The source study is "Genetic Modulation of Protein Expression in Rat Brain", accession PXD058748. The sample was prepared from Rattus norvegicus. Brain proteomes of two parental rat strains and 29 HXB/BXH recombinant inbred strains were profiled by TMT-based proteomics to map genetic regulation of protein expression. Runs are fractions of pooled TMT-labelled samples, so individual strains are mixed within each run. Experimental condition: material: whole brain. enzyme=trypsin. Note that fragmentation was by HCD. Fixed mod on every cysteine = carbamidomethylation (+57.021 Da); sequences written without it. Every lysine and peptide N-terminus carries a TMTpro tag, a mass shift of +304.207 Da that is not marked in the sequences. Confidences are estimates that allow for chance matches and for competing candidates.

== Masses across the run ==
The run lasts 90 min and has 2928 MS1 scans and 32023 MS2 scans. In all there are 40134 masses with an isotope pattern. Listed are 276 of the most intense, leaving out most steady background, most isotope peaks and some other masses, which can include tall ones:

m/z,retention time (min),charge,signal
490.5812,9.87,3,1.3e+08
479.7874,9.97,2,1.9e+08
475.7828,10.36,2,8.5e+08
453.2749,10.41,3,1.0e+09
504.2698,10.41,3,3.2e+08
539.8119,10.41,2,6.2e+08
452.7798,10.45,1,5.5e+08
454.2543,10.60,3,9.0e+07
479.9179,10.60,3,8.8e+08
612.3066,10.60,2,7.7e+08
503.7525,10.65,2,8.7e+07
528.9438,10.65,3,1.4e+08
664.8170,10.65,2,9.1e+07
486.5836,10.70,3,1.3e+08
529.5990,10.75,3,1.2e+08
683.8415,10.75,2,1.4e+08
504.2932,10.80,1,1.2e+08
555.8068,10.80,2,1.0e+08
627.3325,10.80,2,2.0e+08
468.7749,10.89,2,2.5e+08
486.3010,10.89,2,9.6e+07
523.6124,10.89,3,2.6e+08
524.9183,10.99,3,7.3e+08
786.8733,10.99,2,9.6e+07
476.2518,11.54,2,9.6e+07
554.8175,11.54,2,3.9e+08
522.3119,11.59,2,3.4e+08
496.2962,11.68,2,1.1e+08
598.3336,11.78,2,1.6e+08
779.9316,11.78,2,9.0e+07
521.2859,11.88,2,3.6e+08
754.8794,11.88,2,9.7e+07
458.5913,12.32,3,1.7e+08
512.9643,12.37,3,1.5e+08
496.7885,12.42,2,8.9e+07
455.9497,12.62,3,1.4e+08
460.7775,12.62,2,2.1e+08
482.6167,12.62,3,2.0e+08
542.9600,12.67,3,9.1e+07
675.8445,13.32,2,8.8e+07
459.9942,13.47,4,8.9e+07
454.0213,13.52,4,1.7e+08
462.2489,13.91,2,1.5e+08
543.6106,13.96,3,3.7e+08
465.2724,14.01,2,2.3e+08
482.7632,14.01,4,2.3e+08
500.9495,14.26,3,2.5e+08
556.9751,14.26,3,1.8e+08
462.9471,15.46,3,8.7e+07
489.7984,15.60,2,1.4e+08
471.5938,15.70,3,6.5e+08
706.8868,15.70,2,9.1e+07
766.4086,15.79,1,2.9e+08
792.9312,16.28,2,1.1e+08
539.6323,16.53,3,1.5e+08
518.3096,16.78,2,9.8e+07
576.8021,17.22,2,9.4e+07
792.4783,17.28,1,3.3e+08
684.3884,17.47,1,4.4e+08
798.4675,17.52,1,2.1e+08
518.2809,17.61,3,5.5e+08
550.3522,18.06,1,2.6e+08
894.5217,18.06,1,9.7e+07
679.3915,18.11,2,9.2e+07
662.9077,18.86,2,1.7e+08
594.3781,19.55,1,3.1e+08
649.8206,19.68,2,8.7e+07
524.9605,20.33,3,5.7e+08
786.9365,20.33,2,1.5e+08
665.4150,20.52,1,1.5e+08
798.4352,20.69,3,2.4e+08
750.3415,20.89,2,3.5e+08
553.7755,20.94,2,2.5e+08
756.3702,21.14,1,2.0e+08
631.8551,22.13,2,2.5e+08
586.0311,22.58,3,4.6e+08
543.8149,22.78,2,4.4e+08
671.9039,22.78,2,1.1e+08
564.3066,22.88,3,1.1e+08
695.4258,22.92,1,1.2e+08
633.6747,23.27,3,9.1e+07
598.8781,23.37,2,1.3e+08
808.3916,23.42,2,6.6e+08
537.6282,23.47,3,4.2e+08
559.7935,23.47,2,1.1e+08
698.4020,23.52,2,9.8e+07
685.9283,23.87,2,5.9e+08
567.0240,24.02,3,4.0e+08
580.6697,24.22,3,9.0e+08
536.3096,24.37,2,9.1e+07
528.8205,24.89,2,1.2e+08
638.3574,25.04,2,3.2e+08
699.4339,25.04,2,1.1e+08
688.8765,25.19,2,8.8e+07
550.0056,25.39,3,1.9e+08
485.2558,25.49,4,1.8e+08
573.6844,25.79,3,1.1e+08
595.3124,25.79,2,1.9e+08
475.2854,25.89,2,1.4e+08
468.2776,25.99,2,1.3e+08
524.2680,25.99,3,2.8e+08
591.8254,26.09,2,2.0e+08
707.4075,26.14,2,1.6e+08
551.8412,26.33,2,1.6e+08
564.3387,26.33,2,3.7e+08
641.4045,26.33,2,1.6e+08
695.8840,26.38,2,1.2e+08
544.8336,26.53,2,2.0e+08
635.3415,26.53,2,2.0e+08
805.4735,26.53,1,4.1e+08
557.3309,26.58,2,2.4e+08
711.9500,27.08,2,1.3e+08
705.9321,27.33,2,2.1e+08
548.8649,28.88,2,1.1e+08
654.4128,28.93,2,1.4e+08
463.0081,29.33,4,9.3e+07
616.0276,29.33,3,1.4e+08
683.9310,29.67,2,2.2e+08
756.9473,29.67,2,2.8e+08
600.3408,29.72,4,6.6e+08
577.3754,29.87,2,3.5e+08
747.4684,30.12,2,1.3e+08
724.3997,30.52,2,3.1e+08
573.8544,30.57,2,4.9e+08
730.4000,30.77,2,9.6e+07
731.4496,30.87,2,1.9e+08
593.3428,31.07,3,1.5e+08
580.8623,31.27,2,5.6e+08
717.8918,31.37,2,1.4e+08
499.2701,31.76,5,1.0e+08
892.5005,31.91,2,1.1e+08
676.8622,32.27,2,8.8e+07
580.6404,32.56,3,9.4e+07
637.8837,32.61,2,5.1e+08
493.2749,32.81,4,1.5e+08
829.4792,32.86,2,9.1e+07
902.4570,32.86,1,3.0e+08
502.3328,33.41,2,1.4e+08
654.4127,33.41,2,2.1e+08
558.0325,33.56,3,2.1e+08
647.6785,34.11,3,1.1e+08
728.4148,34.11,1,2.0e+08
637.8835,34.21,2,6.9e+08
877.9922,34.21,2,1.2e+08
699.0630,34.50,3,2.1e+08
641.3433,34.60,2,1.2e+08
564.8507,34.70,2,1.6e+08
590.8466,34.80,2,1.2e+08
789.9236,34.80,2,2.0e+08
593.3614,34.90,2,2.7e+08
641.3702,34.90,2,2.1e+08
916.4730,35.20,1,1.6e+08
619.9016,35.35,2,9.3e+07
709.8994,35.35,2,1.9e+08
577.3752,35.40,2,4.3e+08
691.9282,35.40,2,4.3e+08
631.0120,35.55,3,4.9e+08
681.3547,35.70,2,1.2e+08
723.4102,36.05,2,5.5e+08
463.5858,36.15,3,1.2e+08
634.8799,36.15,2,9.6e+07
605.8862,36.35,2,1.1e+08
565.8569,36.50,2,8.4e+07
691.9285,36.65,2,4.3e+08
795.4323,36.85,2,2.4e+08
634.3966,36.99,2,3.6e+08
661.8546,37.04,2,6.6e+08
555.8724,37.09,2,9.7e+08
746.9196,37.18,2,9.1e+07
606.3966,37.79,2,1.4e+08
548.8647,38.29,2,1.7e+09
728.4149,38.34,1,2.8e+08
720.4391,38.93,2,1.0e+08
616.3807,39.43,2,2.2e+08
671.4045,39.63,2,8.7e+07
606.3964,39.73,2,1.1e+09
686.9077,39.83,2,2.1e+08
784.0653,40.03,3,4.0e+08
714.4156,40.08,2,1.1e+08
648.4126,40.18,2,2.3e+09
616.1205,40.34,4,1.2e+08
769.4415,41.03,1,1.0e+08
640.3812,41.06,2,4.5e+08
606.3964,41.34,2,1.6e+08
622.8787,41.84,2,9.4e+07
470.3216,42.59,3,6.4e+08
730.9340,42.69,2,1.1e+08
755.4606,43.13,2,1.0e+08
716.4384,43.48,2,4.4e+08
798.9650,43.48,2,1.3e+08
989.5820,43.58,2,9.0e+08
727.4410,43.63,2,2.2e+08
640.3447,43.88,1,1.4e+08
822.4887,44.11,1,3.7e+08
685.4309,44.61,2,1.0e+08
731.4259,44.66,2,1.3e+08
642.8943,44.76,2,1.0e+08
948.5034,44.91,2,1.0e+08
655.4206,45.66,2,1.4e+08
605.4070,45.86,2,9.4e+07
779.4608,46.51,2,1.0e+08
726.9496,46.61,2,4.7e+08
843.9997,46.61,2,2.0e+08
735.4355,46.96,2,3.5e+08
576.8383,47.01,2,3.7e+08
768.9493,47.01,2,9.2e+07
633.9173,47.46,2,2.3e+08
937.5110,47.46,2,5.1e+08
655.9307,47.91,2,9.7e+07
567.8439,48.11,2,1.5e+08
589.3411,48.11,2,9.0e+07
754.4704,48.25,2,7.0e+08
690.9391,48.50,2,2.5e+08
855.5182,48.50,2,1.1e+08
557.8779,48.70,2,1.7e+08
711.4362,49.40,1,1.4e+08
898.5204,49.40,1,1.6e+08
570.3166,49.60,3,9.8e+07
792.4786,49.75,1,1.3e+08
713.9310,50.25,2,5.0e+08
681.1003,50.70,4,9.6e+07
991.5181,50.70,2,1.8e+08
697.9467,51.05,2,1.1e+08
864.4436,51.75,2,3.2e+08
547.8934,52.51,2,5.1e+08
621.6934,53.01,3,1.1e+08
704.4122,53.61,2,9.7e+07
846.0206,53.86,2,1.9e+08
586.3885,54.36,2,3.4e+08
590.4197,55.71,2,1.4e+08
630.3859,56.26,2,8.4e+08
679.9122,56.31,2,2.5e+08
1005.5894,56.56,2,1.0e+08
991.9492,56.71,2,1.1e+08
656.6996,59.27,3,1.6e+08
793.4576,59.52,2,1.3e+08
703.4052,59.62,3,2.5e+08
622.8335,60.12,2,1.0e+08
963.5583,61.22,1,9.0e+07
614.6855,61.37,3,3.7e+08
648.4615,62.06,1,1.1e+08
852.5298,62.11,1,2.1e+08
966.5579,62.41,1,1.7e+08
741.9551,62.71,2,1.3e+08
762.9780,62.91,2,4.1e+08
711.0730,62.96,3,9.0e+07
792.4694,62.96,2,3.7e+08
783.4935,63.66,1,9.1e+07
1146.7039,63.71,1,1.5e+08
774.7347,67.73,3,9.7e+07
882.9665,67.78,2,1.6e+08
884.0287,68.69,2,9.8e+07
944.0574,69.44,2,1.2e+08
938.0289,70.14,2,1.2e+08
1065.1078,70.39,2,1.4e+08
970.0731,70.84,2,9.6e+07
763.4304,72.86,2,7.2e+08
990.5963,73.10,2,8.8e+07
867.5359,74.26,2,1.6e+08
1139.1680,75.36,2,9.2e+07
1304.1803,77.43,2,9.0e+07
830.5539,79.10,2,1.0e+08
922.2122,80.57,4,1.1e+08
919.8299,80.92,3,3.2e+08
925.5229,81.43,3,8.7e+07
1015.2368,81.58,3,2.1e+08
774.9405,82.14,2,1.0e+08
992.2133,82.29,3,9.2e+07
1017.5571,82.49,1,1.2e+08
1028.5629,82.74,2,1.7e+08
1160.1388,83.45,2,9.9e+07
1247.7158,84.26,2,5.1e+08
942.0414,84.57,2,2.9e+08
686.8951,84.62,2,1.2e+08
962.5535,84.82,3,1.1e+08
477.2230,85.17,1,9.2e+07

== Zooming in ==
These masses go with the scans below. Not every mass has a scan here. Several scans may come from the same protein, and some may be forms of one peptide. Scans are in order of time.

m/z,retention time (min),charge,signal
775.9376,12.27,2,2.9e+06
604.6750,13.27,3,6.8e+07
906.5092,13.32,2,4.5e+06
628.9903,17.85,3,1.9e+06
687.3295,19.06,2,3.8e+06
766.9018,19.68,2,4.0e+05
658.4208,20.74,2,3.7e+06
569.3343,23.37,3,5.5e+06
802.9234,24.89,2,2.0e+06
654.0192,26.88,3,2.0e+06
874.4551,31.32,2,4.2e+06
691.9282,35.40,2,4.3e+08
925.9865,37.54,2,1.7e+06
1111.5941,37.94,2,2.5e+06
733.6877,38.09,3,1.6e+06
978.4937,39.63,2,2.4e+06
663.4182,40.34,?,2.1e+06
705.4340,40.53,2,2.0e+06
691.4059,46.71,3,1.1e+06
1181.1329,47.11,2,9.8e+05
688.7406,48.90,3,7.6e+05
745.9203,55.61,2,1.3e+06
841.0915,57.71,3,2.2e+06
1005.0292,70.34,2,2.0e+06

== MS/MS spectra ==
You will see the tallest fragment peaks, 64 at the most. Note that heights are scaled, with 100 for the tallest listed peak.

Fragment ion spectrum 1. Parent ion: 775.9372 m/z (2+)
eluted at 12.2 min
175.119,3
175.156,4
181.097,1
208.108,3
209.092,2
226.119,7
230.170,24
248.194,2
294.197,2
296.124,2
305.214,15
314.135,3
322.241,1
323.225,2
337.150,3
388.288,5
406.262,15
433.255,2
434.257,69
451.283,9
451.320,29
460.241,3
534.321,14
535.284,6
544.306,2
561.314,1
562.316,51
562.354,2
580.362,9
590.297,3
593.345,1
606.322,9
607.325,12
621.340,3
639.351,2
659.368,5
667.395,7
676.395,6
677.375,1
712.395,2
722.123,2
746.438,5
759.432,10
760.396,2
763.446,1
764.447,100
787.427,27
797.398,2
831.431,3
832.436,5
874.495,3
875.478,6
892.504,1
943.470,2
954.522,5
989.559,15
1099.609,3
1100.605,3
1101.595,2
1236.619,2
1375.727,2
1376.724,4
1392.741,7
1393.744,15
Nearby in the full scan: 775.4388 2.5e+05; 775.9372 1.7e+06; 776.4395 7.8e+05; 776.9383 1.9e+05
Shortlist:
#1 EQPQPSEK (prob. 99%)
Source protein: G protein-regulated inducer of neurite outgrowth 1 (Gprin1, A0A8I6AJM0)
Explained peaks: {"y1": 451.320, "y2": 580.362, "y3": 667.395, "y4": 764.447, "y5": 892.504, "y6": 989.559, "b1": 434.257, "b2": 562.316, "b3": 659.368, "b4": 787.427, "y2-18": 562.354, "y4-18": 746.438, "y5-18": 874.495, "y5-17": 875.478, "y7-18": 1099.609, "b2-18": 544.306, "a1": 406.262, "a2": 534.321, "a4": 759.432, "int QP": 226.119, "int PSE-18": 296.124, "int PSE": 314.135, "cleaved tag": 305.214, "y7-18 iso1": 1100.605}

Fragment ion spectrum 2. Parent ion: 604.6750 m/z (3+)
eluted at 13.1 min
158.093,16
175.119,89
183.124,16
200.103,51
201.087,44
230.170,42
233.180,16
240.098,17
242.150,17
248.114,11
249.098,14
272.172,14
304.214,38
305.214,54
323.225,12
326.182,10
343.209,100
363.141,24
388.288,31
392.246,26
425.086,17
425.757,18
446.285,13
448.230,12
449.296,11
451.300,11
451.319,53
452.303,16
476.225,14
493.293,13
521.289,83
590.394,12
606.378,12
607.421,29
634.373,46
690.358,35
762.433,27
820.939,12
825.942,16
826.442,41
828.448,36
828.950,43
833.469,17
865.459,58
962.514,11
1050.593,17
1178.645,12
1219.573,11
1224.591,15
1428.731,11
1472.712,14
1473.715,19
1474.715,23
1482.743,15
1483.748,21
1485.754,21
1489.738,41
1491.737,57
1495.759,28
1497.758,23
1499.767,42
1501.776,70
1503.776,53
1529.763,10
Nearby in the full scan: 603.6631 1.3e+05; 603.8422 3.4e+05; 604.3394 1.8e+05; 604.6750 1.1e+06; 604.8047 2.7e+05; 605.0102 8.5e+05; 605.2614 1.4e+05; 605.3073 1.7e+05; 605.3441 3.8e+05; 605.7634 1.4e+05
Shortlist:
#1 SEIQAEQDRK (prob. 99%)
Source protein: MICOS complex subunit Mic60 (Immt, Q3KR86)
Explained peaks: {"y1": 451.319, "y2": 607.421, "y2(2+)": 304.214, "y4(2+)": 425.757, "y6": 1050.593, "y7": 1178.645, "b1": 392.246, "b2": 521.289, "b3": 634.373, "b4": 762.433, "b5": 833.469, "b6": 962.514, "y2-17": 590.394, "a2": 493.293, "a3": 606.378, "cleaved tag": 305.214}

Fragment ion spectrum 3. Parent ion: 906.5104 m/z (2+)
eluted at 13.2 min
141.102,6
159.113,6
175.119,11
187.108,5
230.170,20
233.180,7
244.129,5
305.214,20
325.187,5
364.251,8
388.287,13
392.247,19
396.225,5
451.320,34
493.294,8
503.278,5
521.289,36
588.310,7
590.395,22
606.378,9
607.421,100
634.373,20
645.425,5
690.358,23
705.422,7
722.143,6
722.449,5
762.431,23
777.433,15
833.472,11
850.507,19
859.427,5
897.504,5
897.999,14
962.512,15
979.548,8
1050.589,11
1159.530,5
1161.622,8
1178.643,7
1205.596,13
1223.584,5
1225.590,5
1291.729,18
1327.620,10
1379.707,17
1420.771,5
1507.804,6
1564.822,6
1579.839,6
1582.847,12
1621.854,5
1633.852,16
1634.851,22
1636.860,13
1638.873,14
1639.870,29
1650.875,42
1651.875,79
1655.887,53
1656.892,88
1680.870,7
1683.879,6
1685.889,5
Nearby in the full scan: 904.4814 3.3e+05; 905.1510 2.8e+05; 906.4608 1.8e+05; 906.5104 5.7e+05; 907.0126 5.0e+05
Same neutral mass as scan 2, at another charge and at about the same time. Shared peaks include that scan's b3, b4, b5, b6, y1, y2, y6 and y7.
Shortlist:
#1 SEIQAEQDRK (prob. 99%)
Source protein: MICOS complex subunit Mic60 (Immt, Q3KR86)
Explained peaks: {"y1": 451.320, "y2": 607.421, "y3": 722.449, "y4": 850.507, "y5": 979.548, "y6": 1050.589, "y7": 1178.643, "y8": 1291.729, "y9": 1420.771, "b1": 392.247, "b2": 521.289, "b3": 634.373, "b4": 762.431, "b5": 833.472, "b6": 962.512, "b8": 1205.596, "y2-17": 590.395, "y3-17": 705.422, "y7-17": 1161.622, "b2-18": 503.278, "a1": 364.251, "a2": 493.294, "a3": 606.378, "precursor-18(2+)": 897.504, "precursor-17(2+)": 897.999, "cleaved tag": 305.214}

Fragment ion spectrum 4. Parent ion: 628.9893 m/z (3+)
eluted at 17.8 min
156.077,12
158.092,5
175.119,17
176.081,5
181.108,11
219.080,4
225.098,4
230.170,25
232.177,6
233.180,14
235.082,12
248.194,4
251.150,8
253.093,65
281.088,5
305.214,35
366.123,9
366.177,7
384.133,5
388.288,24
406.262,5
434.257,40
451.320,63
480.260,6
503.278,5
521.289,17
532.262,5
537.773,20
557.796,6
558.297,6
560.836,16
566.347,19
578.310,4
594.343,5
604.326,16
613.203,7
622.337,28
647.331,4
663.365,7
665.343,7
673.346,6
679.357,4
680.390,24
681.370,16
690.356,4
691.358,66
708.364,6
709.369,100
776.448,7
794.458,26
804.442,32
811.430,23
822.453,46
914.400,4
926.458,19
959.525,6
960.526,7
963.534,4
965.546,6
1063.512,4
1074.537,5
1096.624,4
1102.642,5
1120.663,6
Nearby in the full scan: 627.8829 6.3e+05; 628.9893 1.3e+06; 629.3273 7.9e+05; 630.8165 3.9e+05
Shortlist:
#1 ESTSIHDMNDK (prob. 99%)
Source protein: PTPRF interacting protein alpha 2 (Ppfia2, A0A8I6AM56)
Explained peaks: {"y1": 451.320, "y2": 566.347, "y3": 680.390, "y4": 811.430, "y5": 926.458, "y6": 1063.512, "y6(2+)": 532.262, "b1": 434.257, "b2": 521.289, "b3": 622.337, "b4": 709.369, "b5": 822.453, "b6(2+)": 480.260, "b7": 1074.537, "b7(2+)": 537.773, "y3-17": 663.365, "b2-18": 503.278, "b3-18": 604.326, "b4-18": 691.358, "b5-18": 804.442, "a1": 406.262, "a3": 594.343, "a4": 681.370, "a5": 794.458, "int HD-28": 225.098, "int IH": 251.150, "int HD": 253.093, "int IHD": 366.177, "int HDM": 384.133, "cleaved tag": 305.214}

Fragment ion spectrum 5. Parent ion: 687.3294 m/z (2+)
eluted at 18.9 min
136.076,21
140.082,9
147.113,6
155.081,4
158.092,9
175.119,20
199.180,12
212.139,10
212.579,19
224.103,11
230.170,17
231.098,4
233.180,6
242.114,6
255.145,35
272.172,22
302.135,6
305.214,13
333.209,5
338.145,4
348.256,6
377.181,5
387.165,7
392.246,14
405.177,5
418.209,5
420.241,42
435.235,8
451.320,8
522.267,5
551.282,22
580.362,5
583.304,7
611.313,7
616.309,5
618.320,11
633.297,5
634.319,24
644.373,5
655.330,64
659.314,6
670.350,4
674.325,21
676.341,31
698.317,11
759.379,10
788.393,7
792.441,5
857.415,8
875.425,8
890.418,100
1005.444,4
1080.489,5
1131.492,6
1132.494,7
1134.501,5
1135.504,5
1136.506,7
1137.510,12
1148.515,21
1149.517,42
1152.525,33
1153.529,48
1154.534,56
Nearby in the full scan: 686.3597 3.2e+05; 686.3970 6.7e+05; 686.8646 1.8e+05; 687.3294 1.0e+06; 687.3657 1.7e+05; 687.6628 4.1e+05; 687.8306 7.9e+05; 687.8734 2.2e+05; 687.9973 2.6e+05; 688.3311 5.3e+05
Shortlist:
#1 DMM(+15.99)PGSYPR (prob. 98%)
Source protein: NADH dehydrogenase [ubiquinone] 1 beta subcomplex subunit 8, mitochondrial (Ndufb8, B2RYS8)
Explained peaks: {"y1": 175.119, "y2": 272.172, "y3": 435.235, "y4": 522.267, "y6": 676.341, "b1": 420.241, "b2": 551.282, "b3": 698.317, "y1-17": 158.092, "y2-17": 255.145, "y3-17": 418.209, "y6-17": 659.314, "y7-64": 759.379, "y8-64": 890.418, "b3-64": 634.319, "b5-64": 788.393, "b6-64": 875.425, "a1": 392.246, "precursor-64(2+)": 655.330, "int PGS-18": 224.103, "int PGS": 242.114, "int PGSY": 405.177, "Imm-Y": 136.076, "cleaved tag": 305.214}

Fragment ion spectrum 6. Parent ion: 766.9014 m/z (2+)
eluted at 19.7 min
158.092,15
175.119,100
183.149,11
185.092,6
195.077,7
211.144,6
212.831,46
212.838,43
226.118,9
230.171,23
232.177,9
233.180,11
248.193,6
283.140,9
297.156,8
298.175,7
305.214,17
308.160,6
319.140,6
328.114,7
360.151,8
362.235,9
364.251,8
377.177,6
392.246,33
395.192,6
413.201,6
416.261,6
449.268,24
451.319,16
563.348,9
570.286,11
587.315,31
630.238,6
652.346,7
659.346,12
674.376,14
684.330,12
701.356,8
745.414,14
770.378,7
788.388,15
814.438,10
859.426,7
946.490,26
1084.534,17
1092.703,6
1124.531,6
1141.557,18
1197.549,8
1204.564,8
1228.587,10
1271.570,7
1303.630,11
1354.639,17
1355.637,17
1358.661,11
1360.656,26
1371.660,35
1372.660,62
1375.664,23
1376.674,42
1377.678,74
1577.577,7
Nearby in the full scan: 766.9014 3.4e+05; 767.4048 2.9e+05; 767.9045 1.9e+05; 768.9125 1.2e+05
Shortlist:
#1 SGPQASNPLSDR (prob. 99%)
Source protein: NHS like 3 (Nhsl3, A0A8I6B5N9)
Explained peaks: {"y1": 175.119, "y3": 377.177, "y5": 587.315, "y6": 701.356, "y7": 788.388, "y8": 859.426, "y10": 1084.534, "y11": 1141.557, "b1": 392.246, "b2": 449.268, "b4": 674.376, "b5": 745.414, "b7": 946.490, "y1-17": 158.092, "y3-17": 360.151, "y5-17": 570.286, "y6-17": 684.330, "y7-18": 770.378, "y11-17": 1124.531, "b6-18": 814.438, "a1": 364.251, "int GPQ": 283.140, "int PQA": 297.156, "int PLS": 298.175, "int PLSD": 413.201, "cleaved tag": 305.214}

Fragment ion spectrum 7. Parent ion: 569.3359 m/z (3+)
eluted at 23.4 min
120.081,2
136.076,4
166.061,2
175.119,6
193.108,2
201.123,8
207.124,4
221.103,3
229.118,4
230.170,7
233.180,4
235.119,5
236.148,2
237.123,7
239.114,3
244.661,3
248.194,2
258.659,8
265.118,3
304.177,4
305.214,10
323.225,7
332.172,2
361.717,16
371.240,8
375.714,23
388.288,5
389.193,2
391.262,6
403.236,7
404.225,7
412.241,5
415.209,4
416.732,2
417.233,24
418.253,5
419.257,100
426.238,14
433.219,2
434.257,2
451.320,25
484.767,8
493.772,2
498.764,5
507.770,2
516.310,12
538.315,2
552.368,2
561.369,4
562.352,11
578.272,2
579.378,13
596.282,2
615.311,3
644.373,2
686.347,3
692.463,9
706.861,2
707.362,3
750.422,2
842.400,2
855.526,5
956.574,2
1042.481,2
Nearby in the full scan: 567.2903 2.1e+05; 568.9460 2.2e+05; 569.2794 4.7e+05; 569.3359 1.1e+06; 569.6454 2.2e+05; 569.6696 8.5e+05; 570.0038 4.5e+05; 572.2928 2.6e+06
Shortlist:
#1 NPPHTYIQK (prob. 99%)
Source protein: Formin-like 2 (Fmnl2, A0ABK0LBX3)
Explained peaks: {"y1": 451.320, "y2": 579.378, "y3": 692.463, "y4": 855.526, "y5": 956.574, "y8(2+)": 644.373, "b1": 419.257, "b2": 516.310, "b4": 750.422, "b4(2+)": 375.714, "b5(2+)": 426.238, "b6(2+)": 507.770, "y2-18": 561.369, "y2-17": 562.352, "y6-18(2+)": 538.315, "b5-18(2+)": 417.233, "b6-18(2+)": 498.764, "a1": 391.262, "int PH-28": 207.124, "int HT-18": 221.103, "int PH": 235.119, "int TY-28": 237.123, "int HT": 239.114, "int TY": 265.118, "int PPH": 332.172, "int PPHT": 433.219, "int PPHTY": 596.282, "Imm-Y": 136.076, "cleaved tag": 305.214}

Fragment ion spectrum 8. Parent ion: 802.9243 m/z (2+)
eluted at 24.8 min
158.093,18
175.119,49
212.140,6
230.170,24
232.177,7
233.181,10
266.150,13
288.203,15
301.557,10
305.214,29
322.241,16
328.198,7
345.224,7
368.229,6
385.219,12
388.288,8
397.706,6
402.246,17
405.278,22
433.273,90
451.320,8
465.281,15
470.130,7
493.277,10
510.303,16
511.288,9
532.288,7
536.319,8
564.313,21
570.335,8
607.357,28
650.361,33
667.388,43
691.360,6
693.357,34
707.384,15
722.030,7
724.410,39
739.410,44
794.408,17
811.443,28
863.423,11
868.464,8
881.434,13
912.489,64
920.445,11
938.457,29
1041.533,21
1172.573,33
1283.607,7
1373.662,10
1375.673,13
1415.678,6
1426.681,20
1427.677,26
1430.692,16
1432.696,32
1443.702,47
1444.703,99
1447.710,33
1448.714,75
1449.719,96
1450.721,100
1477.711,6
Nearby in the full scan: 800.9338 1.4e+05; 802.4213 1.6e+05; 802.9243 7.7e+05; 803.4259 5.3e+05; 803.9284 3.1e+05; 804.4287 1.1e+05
Shortlist:
#1 QMETSGPPAGGLR (prob. 99%)
Source protein: Small VCP/p97-interacting protein (Svip, P0C0A9)
Explained peaks: {"y1": 175.119, "y2": 288.203, "y3": 345.224, "y4": 402.246, "y6": 570.335, "y7": 667.388, "y8": 724.410, "y9": 811.443, "y10": 912.489, "y11": 1041.533, "y12": 1172.573, "b1": 433.273, "b2": 564.313, "b3": 693.357, "b4": 794.408, "b5": 881.434, "b6": 938.457, "y1-17": 158.093, "y3-17": 328.198, "y4-17": 385.219, "y7-17": 650.361, "y8-17": 707.384, "b5-18": 863.423, "b6-18": 920.445, "a1": 405.278, "a2": 536.319, "int PPA": 266.150, "int PPAGGL": 493.277, "cleaved tag": 305.214}

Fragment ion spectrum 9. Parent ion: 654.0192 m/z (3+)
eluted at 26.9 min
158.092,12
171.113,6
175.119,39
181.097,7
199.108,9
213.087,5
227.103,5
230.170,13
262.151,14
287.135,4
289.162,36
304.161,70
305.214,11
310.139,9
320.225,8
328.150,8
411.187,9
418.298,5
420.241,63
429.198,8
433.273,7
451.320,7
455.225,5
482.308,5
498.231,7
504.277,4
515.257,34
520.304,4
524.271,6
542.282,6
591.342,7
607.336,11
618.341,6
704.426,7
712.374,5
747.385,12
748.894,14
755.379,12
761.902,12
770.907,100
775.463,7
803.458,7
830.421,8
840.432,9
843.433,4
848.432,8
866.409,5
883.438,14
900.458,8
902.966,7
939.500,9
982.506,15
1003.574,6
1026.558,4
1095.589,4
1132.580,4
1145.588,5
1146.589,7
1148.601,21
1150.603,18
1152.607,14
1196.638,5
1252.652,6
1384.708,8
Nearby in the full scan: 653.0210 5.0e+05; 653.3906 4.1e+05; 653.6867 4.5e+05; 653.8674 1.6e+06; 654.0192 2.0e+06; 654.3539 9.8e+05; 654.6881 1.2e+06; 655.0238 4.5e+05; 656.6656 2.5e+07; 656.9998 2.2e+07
Shortlist:
#1 DPTETLVQTRPEGGR (prob. 99%)
Source protein: RIKEN cDNA D430041D05 gene like (G2, A0A8I6GJS5)
Explained peaks: {"y1": 175.119, "y3": 289.162, "y5": 515.257, "y8": 900.458, "y11(2+)": 607.336, "y14(2+)": 770.907, "b1": 420.241, "b3": 618.341, "b4": 747.385, "b5": 848.432, "y1-17": 158.092, "y5-17": 498.231, "y7-17": 755.379, "y8-17": 883.438, "y9-17": 982.506, "y10-17": 1095.589, "y11-17": 1196.638, "y14-18(2+)": 761.902, "b5-18": 830.421, "int PT-28": 171.113, "int PT-18": 181.097, "int PT": 199.108, "int PE": 227.103, "int PTE-18": 310.139, "int PTE": 328.150, "int PTET": 429.198, "int PTETL": 542.282, "cleaved tag": 305.214}

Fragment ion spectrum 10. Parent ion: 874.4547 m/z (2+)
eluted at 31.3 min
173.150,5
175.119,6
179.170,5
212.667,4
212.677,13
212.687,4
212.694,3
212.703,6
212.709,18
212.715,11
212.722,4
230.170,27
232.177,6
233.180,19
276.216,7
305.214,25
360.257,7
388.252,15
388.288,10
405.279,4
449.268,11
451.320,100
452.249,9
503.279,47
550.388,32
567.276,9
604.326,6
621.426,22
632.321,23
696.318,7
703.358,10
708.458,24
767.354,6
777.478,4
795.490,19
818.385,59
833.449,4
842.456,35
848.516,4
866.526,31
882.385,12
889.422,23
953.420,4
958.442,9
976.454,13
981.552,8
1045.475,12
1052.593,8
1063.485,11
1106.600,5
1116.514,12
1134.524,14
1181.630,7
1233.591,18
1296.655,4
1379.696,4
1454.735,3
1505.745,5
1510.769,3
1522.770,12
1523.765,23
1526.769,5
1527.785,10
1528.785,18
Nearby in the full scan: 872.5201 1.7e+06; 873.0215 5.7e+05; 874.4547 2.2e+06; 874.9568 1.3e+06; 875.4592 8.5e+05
Shortlist:
#1 M(+15.99)DEADASSAVK (prob. 99%)
Source protein: TAR DNA-binding protein 43 (Tardbp, A0A8I6GLU8)
Explained peaks: {"y1": 451.320, "y2": 550.388, "y3": 621.426, "y4": 708.458, "y5": 795.490, "y6": 866.526, "y7": 981.552, "y8": 1052.593, "y9": 1181.630, "y10": 1296.655, "b1": 452.249, "b2": 567.276, "b3": 696.318, "b4": 767.354, "b5": 882.385, "b6": 953.420, "y5-18": 777.478, "y6-18": 848.516, "b2-64": 503.279, "b3-64": 632.321, "b4-64": 703.358, "b5-64": 818.385, "b6-64": 889.422, "b7-64": 976.454, "b8-64": 1063.485, "b9-64": 1134.524, "b10-64": 1233.591, "precursor-64(2+)": 842.456, "cleaved tag": 305.214}

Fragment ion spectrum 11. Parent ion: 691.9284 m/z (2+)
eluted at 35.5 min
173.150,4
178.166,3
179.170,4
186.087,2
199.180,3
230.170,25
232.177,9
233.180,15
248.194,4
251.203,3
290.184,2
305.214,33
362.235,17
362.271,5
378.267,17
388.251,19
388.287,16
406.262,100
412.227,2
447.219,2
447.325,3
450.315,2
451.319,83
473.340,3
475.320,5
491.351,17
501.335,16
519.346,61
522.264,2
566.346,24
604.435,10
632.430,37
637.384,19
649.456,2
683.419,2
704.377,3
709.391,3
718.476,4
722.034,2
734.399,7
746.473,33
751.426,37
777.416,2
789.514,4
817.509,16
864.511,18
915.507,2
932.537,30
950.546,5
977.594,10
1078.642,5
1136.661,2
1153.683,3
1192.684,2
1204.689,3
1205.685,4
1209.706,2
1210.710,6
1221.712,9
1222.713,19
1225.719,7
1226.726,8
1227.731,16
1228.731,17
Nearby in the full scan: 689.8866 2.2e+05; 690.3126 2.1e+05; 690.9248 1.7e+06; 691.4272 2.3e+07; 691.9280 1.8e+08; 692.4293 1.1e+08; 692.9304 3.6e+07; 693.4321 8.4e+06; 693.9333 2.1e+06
Shortlist:
#1 TIINADK (prob. 99%)
Source protein: Calcineurin subunit B type 1 (Ppp3r1, P63100)
Explained peaks: {"y1": 451.319, "y2": 566.346, "y3": 637.384, "y4": 751.426, "y5": 864.511, "y6": 977.594, "b1": 406.262, "b2": 519.346, "b3": 632.430, "b4": 746.473, "b5": 817.509, "b6": 932.537, "y4-17": 734.399, "b2-18": 501.335, "b6-17": 915.507, "a1": 378.267, "a2": 491.351, "a3": 604.435, "a4": 718.476, "a5": 789.514, "precursor-17(2+)": 683.419, "int NA": 186.087, "cleaved tag": 305.214}

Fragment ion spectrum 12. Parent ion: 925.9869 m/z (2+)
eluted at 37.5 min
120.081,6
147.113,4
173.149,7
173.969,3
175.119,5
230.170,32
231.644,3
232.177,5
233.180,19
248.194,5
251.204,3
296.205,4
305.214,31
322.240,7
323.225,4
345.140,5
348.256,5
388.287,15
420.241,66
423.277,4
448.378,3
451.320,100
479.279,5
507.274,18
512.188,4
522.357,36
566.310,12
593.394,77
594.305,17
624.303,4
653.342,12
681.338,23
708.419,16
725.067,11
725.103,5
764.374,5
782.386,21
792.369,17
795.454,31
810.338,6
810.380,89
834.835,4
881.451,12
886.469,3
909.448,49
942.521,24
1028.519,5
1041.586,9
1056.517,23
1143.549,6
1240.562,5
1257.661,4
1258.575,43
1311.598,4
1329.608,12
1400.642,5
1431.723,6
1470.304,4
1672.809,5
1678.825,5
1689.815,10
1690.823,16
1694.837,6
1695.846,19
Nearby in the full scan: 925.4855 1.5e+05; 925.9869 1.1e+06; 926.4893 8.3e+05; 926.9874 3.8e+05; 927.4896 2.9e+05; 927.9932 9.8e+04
Shortlist:
#1 DSSSEVFSDAAK (prob. 99%)
Source protein: Rho GTPase-activating protein 21 (Arhgap21, A0A8I6GDA1)
Explained peaks: {"y1": 451.320, "y2": 522.357, "y3": 593.394, "y4": 708.419, "y5": 795.454, "y6": 942.521, "y7": 1041.586, "y9": 1257.661, "y11": 1431.723, "b1": 420.241, "b2": 507.274, "b3": 594.305, "b4": 681.338, "b5": 810.380, "b6": 909.448, "b7": 1056.517, "b8": 1143.549, "b9": 1258.575, "b10": 1329.608, "b11": 1400.642, "b5-18": 792.369, "b9-18": 1240.562, "b10-18": 1311.598, "a2": 479.279, "a3": 566.310, "a4": 653.342, "a5": 782.386, "a6": 881.451, "a7": 1028.519, "int SDAA": 345.140, "Imm-F": 120.081, "cleaved tag": 305.214}

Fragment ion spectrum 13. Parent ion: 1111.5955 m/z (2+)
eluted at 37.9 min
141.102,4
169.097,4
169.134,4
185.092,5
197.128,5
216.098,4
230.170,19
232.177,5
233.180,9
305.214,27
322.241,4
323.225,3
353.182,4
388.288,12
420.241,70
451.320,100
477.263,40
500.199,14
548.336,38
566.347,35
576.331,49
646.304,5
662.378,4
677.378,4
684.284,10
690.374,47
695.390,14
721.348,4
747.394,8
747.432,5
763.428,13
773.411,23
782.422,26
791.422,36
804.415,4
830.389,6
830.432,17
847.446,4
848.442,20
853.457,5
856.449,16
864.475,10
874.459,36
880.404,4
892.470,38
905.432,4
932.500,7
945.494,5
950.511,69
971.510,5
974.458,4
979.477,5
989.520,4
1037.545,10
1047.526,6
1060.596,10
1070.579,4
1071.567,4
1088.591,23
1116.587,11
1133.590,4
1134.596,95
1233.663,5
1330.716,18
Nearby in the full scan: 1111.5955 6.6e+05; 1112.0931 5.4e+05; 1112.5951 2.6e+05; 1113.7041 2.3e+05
Shortlist:
#1 DGVNTTPVPSPASEDK (prob. 99%)
Source protein: Mono-ADP ribosylhydrolase 2 (Macrod2, A0A8I5ZYG2)
Explained peaks: {"y1": 451.320, "y2": 566.347, "y3": 695.390, "y4": 782.422, "y5": 853.457, "y6": 950.511, "y7": 1037.545, "y8": 1134.596, "y9": 1233.663, "y10": 1330.716, "b1": 420.241, "b2": 477.263, "b3": 576.331, "b4": 690.374, "b5": 791.422, "b6": 892.470, "b7": 989.520, "b8": 1088.591, "y3-18": 677.378, "y6-18": 932.500, "y8-18": 1116.587, "b5-18": 773.411, "b6-18": 874.459, "b7-18": 971.510, "b8-18": 1070.579, "b8-17": 1071.567, "a3": 548.336, "a4": 662.378, "a5": 763.428, "a6": 864.475, "a8": 1060.596, "int PA-28": 141.102, "int PA": 169.097, "int PV-28": 169.134, "int PS": 185.092, "int PV": 197.128, "int NT": 216.098, "int PSPA": 353.182, "int PASED": 500.199, "cleaved tag": 305.214}

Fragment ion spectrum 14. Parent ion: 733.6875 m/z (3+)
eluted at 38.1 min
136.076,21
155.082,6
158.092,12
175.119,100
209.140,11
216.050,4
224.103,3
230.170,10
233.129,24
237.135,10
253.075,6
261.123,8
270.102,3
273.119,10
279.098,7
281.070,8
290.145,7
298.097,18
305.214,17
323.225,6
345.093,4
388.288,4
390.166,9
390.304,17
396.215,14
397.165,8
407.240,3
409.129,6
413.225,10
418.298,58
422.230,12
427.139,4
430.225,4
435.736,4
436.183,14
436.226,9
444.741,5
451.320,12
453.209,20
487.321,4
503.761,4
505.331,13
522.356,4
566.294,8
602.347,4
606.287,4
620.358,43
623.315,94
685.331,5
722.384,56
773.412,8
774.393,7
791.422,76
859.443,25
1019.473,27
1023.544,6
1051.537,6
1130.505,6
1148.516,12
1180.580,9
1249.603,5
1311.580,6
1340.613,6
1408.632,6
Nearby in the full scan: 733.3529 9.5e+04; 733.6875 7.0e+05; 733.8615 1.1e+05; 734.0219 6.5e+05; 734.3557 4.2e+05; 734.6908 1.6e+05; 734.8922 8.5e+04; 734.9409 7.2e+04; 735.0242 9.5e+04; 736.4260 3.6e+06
Shortlist:
#1 ISDNGPYECHVGIYDR (prob. 99%)
Source protein: Immunoglobulin superfamily member 21 (Igsf21, M0RAS4)
Explained peaks: {"y1": 175.119, "y2": 290.145, "y3": 453.209, "y4": 566.294, "y5": 623.315, "y6": 722.384, "y7": 859.443, "y7(2+)": 430.225, "y8": 1019.473, "y9": 1148.516, "y10": 1311.580, "y11": 1408.632, "b1": 418.298, "b2": 505.331, "b3": 620.358, "b5": 791.422, "b7": 1051.537, "b8": 1180.580, "b9": 1340.613, "y1-17": 158.092, "y2-17": 273.119, "y3-17": 436.183, "y5-17": 606.287, "y9-18": 1130.505, "b2-18": 487.321, "b3-18": 602.347, "b5-18": 773.412, "b5-17": 774.393, "a1": 390.304, "a7": 1023.544, "int GP": 155.082, "int HV-28": 209.140, "int PY-28": 233.129, "int HV": 237.135, "int PY": 261.123, "int CH-28": 270.102, "int YD": 279.098, "int CH": 298.097, "int PYE": 390.166, "int CHV": 397.165, "int HVGI": 407.240, "int ECH-18": 409.129, "int ECH": 427.139, "Imm-Y": 136.076, "cleaved tag": 305.214}

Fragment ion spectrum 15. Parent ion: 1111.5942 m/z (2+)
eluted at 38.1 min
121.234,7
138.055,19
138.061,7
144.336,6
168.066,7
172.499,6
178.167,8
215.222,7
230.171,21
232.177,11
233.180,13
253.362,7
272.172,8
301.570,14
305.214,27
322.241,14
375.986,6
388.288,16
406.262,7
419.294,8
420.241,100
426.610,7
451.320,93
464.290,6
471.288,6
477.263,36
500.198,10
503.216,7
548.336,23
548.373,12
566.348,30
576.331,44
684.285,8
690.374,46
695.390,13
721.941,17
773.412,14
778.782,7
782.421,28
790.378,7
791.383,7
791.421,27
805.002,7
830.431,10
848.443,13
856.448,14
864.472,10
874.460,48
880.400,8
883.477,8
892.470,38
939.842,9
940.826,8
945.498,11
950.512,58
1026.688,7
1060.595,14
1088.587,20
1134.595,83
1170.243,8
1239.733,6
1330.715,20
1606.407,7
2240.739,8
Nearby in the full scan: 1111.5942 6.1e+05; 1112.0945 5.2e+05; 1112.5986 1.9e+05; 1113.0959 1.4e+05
The same precursor as scan 13 and at about the same time. Shared peaks include scan 13's b8, y1, y2, y3, y4, y6, y8 and y10.
Shortlist:
#1 DGVNTTPVPSPASEDK (prob. 99%)
Source protein: Mono-ADP ribosylhydrolase 2 (Macrod2, A0A8I5ZYG2)
Explained peaks: {"y1": 451.320, "y2": 566.348, "y3": 695.390, "y4": 782.421, "y6": 950.512, "y8": 1134.595, "y10": 1330.715, "b1": 420.241, "b2": 477.263, "b3": 576.331, "b4": 690.374, "b5": 791.421, "b6": 892.470, "b8": 1088.587, "b5-18": 773.412, "b6-18": 874.460, "a3": 548.336, "a6": 864.472, "a8": 1060.595, "int PASED": 500.198, "cleaved tag": 305.214}

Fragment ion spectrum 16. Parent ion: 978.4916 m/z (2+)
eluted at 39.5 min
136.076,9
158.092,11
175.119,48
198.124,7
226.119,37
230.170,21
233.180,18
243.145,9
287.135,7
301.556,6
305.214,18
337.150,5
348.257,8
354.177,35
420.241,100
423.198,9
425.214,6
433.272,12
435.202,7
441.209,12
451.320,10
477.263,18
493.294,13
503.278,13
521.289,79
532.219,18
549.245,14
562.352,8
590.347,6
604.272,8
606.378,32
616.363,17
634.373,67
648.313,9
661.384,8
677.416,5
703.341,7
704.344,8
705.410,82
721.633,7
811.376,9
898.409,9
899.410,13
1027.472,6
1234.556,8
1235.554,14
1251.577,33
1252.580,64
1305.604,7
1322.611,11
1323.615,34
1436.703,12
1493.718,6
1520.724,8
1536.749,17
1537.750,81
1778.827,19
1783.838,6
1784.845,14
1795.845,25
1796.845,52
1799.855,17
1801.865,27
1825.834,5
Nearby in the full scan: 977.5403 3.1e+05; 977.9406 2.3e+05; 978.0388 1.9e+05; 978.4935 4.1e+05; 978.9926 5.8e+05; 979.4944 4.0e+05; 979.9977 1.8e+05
Shortlist:
#1 DTIAPQQSYVNMER (prob. 99%)
Source protein: Protein associated with LIN7 2, MAGUK p55 family member (Pals2, A0A0G2K4N7)
Explained peaks: {"y1": 175.119, "y3": 435.202, "y4": 549.245, "y5": 648.313, "y6": 811.376, "y7": 898.409, "y10": 1251.577, "y11": 1322.611, "y13": 1536.749, "b1": 420.241, "b2": 521.289, "b3": 634.373, "b4": 705.410, "y1-17": 158.092, "y2-17": 287.135, "y4-17": 532.219, "y10-17": 1234.556, "b2-18": 503.278, "b3-18": 616.363, "a2": 493.294, "a3": 606.378, "a4": 677.416, "int PQ-28": 198.124, "int PQ": 226.119, "int PQQ": 354.177, "int APQQ": 425.214, "int PQQS": 441.209, "int PQQSY": 604.272, "int PQQSYV": 703.341, "Imm-Y": 136.076, "cleaved tag": 305.214}

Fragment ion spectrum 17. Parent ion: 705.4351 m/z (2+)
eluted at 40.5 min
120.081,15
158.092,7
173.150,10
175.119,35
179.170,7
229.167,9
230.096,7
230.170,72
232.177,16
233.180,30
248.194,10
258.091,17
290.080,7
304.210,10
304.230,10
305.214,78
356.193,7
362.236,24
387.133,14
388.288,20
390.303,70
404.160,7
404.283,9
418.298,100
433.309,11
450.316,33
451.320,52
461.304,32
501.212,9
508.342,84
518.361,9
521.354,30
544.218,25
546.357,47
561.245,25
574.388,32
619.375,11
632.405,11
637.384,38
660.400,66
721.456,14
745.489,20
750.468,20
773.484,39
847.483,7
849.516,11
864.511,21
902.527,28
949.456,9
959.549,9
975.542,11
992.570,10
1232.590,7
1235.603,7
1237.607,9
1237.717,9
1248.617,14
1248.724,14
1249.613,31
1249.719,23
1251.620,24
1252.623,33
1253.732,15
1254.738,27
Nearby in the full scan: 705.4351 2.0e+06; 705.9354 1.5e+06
Shortlist:
#1 LQNLEGK (prob. 99%)
Source protein: ADP-ribosylation factor GTPase-activating protein 2 (Arfgap2, Q3MID3)
Explained peaks: {"y1": 451.320, "y2": 508.342, "y3": 637.384, "y4": 750.468, "y5": 864.511, "y6": 992.570, "b1": 418.298, "b2": 546.357, "b3": 660.400, "b4": 773.484, "b5": 902.527, "b6": 959.549, "y1-18": 433.309, "y3-18": 619.375, "y5-17": 847.483, "y6-17": 975.542, "a1": 390.303, "a2": 518.361, "a3": 632.405, "a4": 745.489, "int QNL": 356.193, "cleaved tag": 305.214}

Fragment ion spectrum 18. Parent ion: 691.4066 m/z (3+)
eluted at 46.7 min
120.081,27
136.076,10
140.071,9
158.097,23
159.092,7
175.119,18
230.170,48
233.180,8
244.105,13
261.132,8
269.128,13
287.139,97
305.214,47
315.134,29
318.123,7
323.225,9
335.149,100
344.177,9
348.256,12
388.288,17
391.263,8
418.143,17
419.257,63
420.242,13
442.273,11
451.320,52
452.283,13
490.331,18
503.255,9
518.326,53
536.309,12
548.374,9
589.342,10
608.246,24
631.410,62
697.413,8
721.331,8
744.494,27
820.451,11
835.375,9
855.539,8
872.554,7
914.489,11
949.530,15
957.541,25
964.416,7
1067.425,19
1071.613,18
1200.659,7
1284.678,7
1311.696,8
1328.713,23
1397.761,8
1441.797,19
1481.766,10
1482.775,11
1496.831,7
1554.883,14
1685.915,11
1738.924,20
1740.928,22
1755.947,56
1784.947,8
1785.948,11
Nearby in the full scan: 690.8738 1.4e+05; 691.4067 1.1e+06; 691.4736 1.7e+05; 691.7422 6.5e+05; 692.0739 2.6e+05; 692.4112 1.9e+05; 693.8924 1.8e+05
Shortlist:
#1 NVLIQESETFRK (prob. 99%)
Source protein: PTPRF interacting protein alpha 2 (Ppfia2, A0A8I6AM56)
Explained peaks: {"y1": 451.320, "y4": 855.539, "y6": 1071.613, "y6(2+)": 536.309, "y7": 1200.659, "y8": 1328.713, "y9": 1441.797, "y10": 1554.883, "b1": 419.257, "b2": 518.326, "b3": 631.410, "b4": 744.494, "b5": 872.554, "y8-17": 1311.696, "a1": 391.263, "a2": 490.331, "Imm-F": 120.081, "cleaved tag": 305.214}

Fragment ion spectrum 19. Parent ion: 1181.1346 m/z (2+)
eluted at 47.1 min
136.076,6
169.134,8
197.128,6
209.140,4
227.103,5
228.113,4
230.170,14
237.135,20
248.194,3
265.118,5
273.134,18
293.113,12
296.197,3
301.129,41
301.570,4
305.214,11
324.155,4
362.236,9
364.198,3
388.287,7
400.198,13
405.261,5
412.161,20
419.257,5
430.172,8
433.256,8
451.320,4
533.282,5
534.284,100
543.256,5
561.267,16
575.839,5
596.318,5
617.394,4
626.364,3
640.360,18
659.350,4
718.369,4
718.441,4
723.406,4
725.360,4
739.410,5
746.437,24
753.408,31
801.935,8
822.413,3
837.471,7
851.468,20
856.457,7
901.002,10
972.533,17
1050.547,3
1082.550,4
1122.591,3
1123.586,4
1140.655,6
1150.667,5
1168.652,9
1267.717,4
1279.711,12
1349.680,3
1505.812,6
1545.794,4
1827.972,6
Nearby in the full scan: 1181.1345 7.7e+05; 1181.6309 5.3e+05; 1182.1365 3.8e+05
Shortlist:
#1 GGDPSKEPEPVVHYEI (prob. 99%)
Source protein: NADH dehydrogenase [ubiquinone] 1 beta subcomplex subunit 8, mitochondrial (Ndufb8, B2RYS8)
Explained peaks: {"y4": 561.267, "y7": 856.457, "y9": 1082.550, "y13": 1827.972, "b1": 362.236, "b2": 419.257, "b3": 534.284, "b5": 718.369, "b6": 1150.667, "b7": 1279.711, "b9": 1505.812, "b9(2+)": 753.408, "b10(2+)": 801.935, "b11(2+)": 851.468, "b12(2+)": 901.002, "y4-18": 543.256, "int PVV": 296.197, "int PEP": 324.155, "int VHY": 400.198, "int HYE-18": 412.161, "int HYE": 430.172, "int PVVH": 433.256, "int PVVHY": 596.318, "int PSK": 617.394, "int PEPVVH": 659.350, "int PVVHYE": 725.360, "int PSKE": 746.437, "int PSKEPE": 972.533, "Imm-Y": 136.076, "cleaved tag": 305.214}

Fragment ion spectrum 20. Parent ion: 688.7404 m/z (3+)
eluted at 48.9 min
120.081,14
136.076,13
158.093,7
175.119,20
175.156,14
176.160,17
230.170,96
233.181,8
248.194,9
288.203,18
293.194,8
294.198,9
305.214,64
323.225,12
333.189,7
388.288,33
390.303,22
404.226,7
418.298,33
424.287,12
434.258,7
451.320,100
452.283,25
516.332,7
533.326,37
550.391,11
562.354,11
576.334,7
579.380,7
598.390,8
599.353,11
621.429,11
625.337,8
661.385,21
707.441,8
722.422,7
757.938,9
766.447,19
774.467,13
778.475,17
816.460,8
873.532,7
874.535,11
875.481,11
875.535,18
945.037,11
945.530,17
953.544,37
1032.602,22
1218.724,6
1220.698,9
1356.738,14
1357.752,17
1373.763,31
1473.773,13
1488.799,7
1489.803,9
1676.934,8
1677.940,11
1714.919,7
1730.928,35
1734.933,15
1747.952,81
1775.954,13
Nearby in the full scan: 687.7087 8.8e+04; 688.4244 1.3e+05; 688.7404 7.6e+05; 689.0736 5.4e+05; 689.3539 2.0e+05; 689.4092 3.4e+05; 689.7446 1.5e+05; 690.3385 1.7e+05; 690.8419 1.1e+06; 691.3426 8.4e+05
Shortlist:
#1 IDQLNRELAQQK (prob. 99%)
Source protein: MICOS complex subunit Mic60 (Immt, Q3KR86)
Explained peaks: {"y1": 451.320, "y2": 579.380, "y3": 707.441, "y4": 778.475, "y10(2+)": 766.447, "b1": 418.298, "b2": 533.326, "b3": 661.385, "b4": 774.467, "y2-17": 562.354, "y5-17": 874.535, "y10-17(2+)": 757.938, "a1": 390.303, "precursor(2+)": 1032.602, "cleaved tag": 305.214}

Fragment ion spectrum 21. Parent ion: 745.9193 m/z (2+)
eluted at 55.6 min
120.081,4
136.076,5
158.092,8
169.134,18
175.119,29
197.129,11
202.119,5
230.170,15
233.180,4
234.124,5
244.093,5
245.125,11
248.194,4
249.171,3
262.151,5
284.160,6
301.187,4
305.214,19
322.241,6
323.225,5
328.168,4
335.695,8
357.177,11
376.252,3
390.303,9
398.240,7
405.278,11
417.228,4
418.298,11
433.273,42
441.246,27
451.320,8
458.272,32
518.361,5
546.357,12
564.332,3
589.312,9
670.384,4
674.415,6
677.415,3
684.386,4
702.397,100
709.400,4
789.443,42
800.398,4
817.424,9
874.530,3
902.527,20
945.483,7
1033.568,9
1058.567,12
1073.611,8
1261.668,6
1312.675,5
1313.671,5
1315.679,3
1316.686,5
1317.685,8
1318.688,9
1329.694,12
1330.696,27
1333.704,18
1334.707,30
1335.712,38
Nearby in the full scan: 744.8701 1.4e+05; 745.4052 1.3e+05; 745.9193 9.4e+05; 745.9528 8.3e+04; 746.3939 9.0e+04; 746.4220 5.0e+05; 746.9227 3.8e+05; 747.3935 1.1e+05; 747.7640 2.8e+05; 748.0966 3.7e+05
Shortlist:
#1 QLQDLMPVSR (prob. 99%)
Source protein: Isoform Short of 85/88 kDa calcium-independent phospholipase A2 (Pla2g6, P97570-2) (or a close relative)
Explained peaks: {"y1": 175.119, "y2": 262.151, "y4": 458.272, "y5": 589.312, "y6": 702.397, "y7": 817.424, "y8": 945.483, "y9": 1058.567, "b1": 433.273, "b2": 546.357, "b3": 674.415, "b4": 789.443, "b5": 902.527, "b6": 1033.568, "y1-17": 158.092, "y2-17": 245.125, "y4-17": 441.246, "y6-18": 684.386, "y7-17": 800.398, "a1": 405.278, "a2": 518.361, "a5": 874.530, "int PV-28": 169.134, "int PV": 197.129, "int QD": 244.093, "int PVS": 284.160, "int MPV": 328.168, "int LQD": 357.177, "cleaved tag": 305.214}

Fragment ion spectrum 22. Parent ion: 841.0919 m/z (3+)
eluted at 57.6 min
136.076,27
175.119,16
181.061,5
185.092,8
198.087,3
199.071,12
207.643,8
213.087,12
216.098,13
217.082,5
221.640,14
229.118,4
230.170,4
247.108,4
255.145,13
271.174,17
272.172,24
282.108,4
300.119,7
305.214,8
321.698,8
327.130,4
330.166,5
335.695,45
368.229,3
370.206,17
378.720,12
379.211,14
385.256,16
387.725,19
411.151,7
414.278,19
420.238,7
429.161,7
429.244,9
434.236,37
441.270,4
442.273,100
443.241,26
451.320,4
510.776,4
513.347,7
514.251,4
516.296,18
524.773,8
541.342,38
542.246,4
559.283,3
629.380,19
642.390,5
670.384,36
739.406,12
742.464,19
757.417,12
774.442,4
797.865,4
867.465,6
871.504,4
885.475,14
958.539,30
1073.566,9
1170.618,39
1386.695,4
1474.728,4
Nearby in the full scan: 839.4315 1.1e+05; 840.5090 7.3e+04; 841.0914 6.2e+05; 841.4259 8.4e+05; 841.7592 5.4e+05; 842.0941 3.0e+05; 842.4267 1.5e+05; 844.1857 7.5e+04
Shortlist:
#1 HVESQYSSEPDSELLMLPR (prob. 99%)
Source protein: Regulating synaptic membrane exocytosis protein 1 (Rims1, Q9JIR4)
Explained peaks: {"y1": 175.119, "y2": 272.172, "y3": 385.256, "y4": 516.296, "y5": 629.380, "y6": 742.464, "y7": 871.504, "y8": 958.539, "y9": 1073.566, "y10": 1170.618, "y12": 1386.695, "b1": 442.273, "b1(2+)": 221.640, "b2": 541.342, "b2(2+)": 271.174, "b3": 670.384, "b3(2+)": 335.695, "b4": 757.417, "b4(2+)": 379.211, "b5": 885.475, "b5(2+)": 443.241, "b6(2+)": 524.773, "y2-17": 255.145, "y3-17": 368.229, "b4-18": 739.406, "b4-18(2+)": 370.206, "b5-18": 867.465, "b5-18(2+)": 434.236, "b7-18(2+)": 559.283, "a1": 414.278, "a2": 513.347, "a3": 642.390, "int PD-28": 185.092, "int SQ-18": 198.087, "int ES-18": 199.071, "int PD": 213.087, "int SQ": 216.098, "int ES": 217.082, "int VE": 229.118, "int PDS-18": 282.108, "int PDS": 300.119, "int SEL": 330.166, "int SEPD": 429.161, "int PDSEL": 542.246, "Imm-Y": 136.076, "cleaved tag": 305.214}

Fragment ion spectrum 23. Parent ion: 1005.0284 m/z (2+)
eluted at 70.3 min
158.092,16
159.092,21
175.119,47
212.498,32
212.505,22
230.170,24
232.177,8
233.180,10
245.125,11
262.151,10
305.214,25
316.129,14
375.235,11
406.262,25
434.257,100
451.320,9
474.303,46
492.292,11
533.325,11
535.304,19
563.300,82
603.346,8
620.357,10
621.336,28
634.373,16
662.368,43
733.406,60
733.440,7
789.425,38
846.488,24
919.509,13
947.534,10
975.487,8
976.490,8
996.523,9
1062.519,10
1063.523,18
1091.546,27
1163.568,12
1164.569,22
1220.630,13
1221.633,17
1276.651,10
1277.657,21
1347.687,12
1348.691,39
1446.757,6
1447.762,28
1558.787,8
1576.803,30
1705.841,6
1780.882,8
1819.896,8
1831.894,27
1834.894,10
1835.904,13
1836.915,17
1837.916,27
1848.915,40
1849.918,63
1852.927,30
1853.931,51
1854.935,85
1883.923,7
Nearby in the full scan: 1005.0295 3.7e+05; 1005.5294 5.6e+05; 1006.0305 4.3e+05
Shortlist:
#1 EEVALTSGEWEVLSR (prob. 99%)
Source protein: dipeptidyl-peptidase IV (Dpp9, A0A8I6GBE0)
Explained peaks: {"y1": 175.119, "y2": 262.151, "y3": 375.235, "y4": 474.303, "y5": 603.346, "y6": 789.425, "y8": 975.487, "y9": 1062.519, "y10": 1163.568, "y11": 1276.651, "y12": 1347.687, "y13": 1446.757, "b1": 434.257, "b2": 563.300, "b3": 662.368, "b4": 733.406, "b5": 846.488, "b6": 947.534, "b9": 1220.630, "y1-17": 158.092, "y2-17": 245.125, "y14-17": 1558.787, "a1": 406.262, "a2": 535.304, "a3": 634.373, "precursor-17(2+)": 996.523, "int EW": 316.129, "Imm-W": 159.092, "cleaved tag": 305.214, "y8 iso1": 976.490, "b9 iso1": 1221.633}

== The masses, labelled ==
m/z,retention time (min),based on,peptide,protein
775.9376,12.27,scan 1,EQPQPSEK,Gprin1
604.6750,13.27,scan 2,SEIQAEQDRK,Immt
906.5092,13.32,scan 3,SEIQAEQDRK,Immt
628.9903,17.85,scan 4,ESTSIHDMNDK,Ppfia2
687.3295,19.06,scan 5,DMM(+15.99)PGSYPR,Ndufb8
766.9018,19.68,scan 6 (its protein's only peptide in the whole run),SGPQASNPLSDR,Nhsl3 (rests on one peptide)
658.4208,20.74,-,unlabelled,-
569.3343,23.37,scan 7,NPPHTYIQK,Fmnl2
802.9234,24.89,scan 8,QMETSGPPAGGLR,Svip
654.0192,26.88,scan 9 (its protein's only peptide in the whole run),DPTETLVQTRPEGGR,RIKEN cDNA D430041D05 gene like (A0A8I6GJS5) (rests on one peptide)
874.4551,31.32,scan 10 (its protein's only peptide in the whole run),M(+15.99)DEADASSAVK,Tardbp (rests on one peptide)
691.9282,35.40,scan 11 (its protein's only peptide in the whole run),TIINADK,Ppp3r1 (rests on one peptide)
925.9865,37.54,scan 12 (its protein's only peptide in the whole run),DSSSEVFSDAAK,Arhgap21 (rests on one peptide)
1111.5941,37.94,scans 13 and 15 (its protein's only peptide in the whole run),DGVNTTPVPSPASEDK,Macrod2 (rests on one peptide)
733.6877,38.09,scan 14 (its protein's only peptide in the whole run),ISDNGPYECHVGIYDR,Igsf21 (rests on one peptide)
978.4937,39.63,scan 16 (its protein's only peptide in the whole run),DTIAPQQSYVNMER,Pals2 (rests on one peptide)
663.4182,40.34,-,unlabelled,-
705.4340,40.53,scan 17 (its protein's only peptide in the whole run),LQNLEGK,Arfgap2 (rests on one peptide)
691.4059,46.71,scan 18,NVLIQESETFRK,Ppfia2
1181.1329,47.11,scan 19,GGDPSKEPEPVVHYEI,Ndufb8
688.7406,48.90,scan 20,IDQLNRELAQQK,Immt
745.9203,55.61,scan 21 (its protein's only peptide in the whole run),QLQDLMPVSR,Pla2g6 (or a close relative) (rests on one peptide)
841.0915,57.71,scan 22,HVESQYSSEPDSELLMLPR,Rims1
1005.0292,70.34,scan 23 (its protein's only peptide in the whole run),EEVALTSGEWEVLSR,Dpp9 (rests on one peptide)

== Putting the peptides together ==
- Scans 2, 3 and 20: 2 peptides of MICOS complex subunit Mic60 (Immt, Q3KR86). These scans cover residues 364-375 and 410-419 of its 609 residues.
- Scans 4 and 18: 2 peptides of PTPRF interacting protein alpha 2 (Ppfia2, A0A8I6AM56). These scans cover residues 357-367 and 499-510 of its 1261 residues.
- Scans 5 and 19: 2 peptides of NADH dehydrogenase [ubiquinone] 1 beta subcomplex subunit 8, mitochondrial (Ndufb8, B2RYS8). These scans cover residues 35-43 and 171-186 of its 186 residues.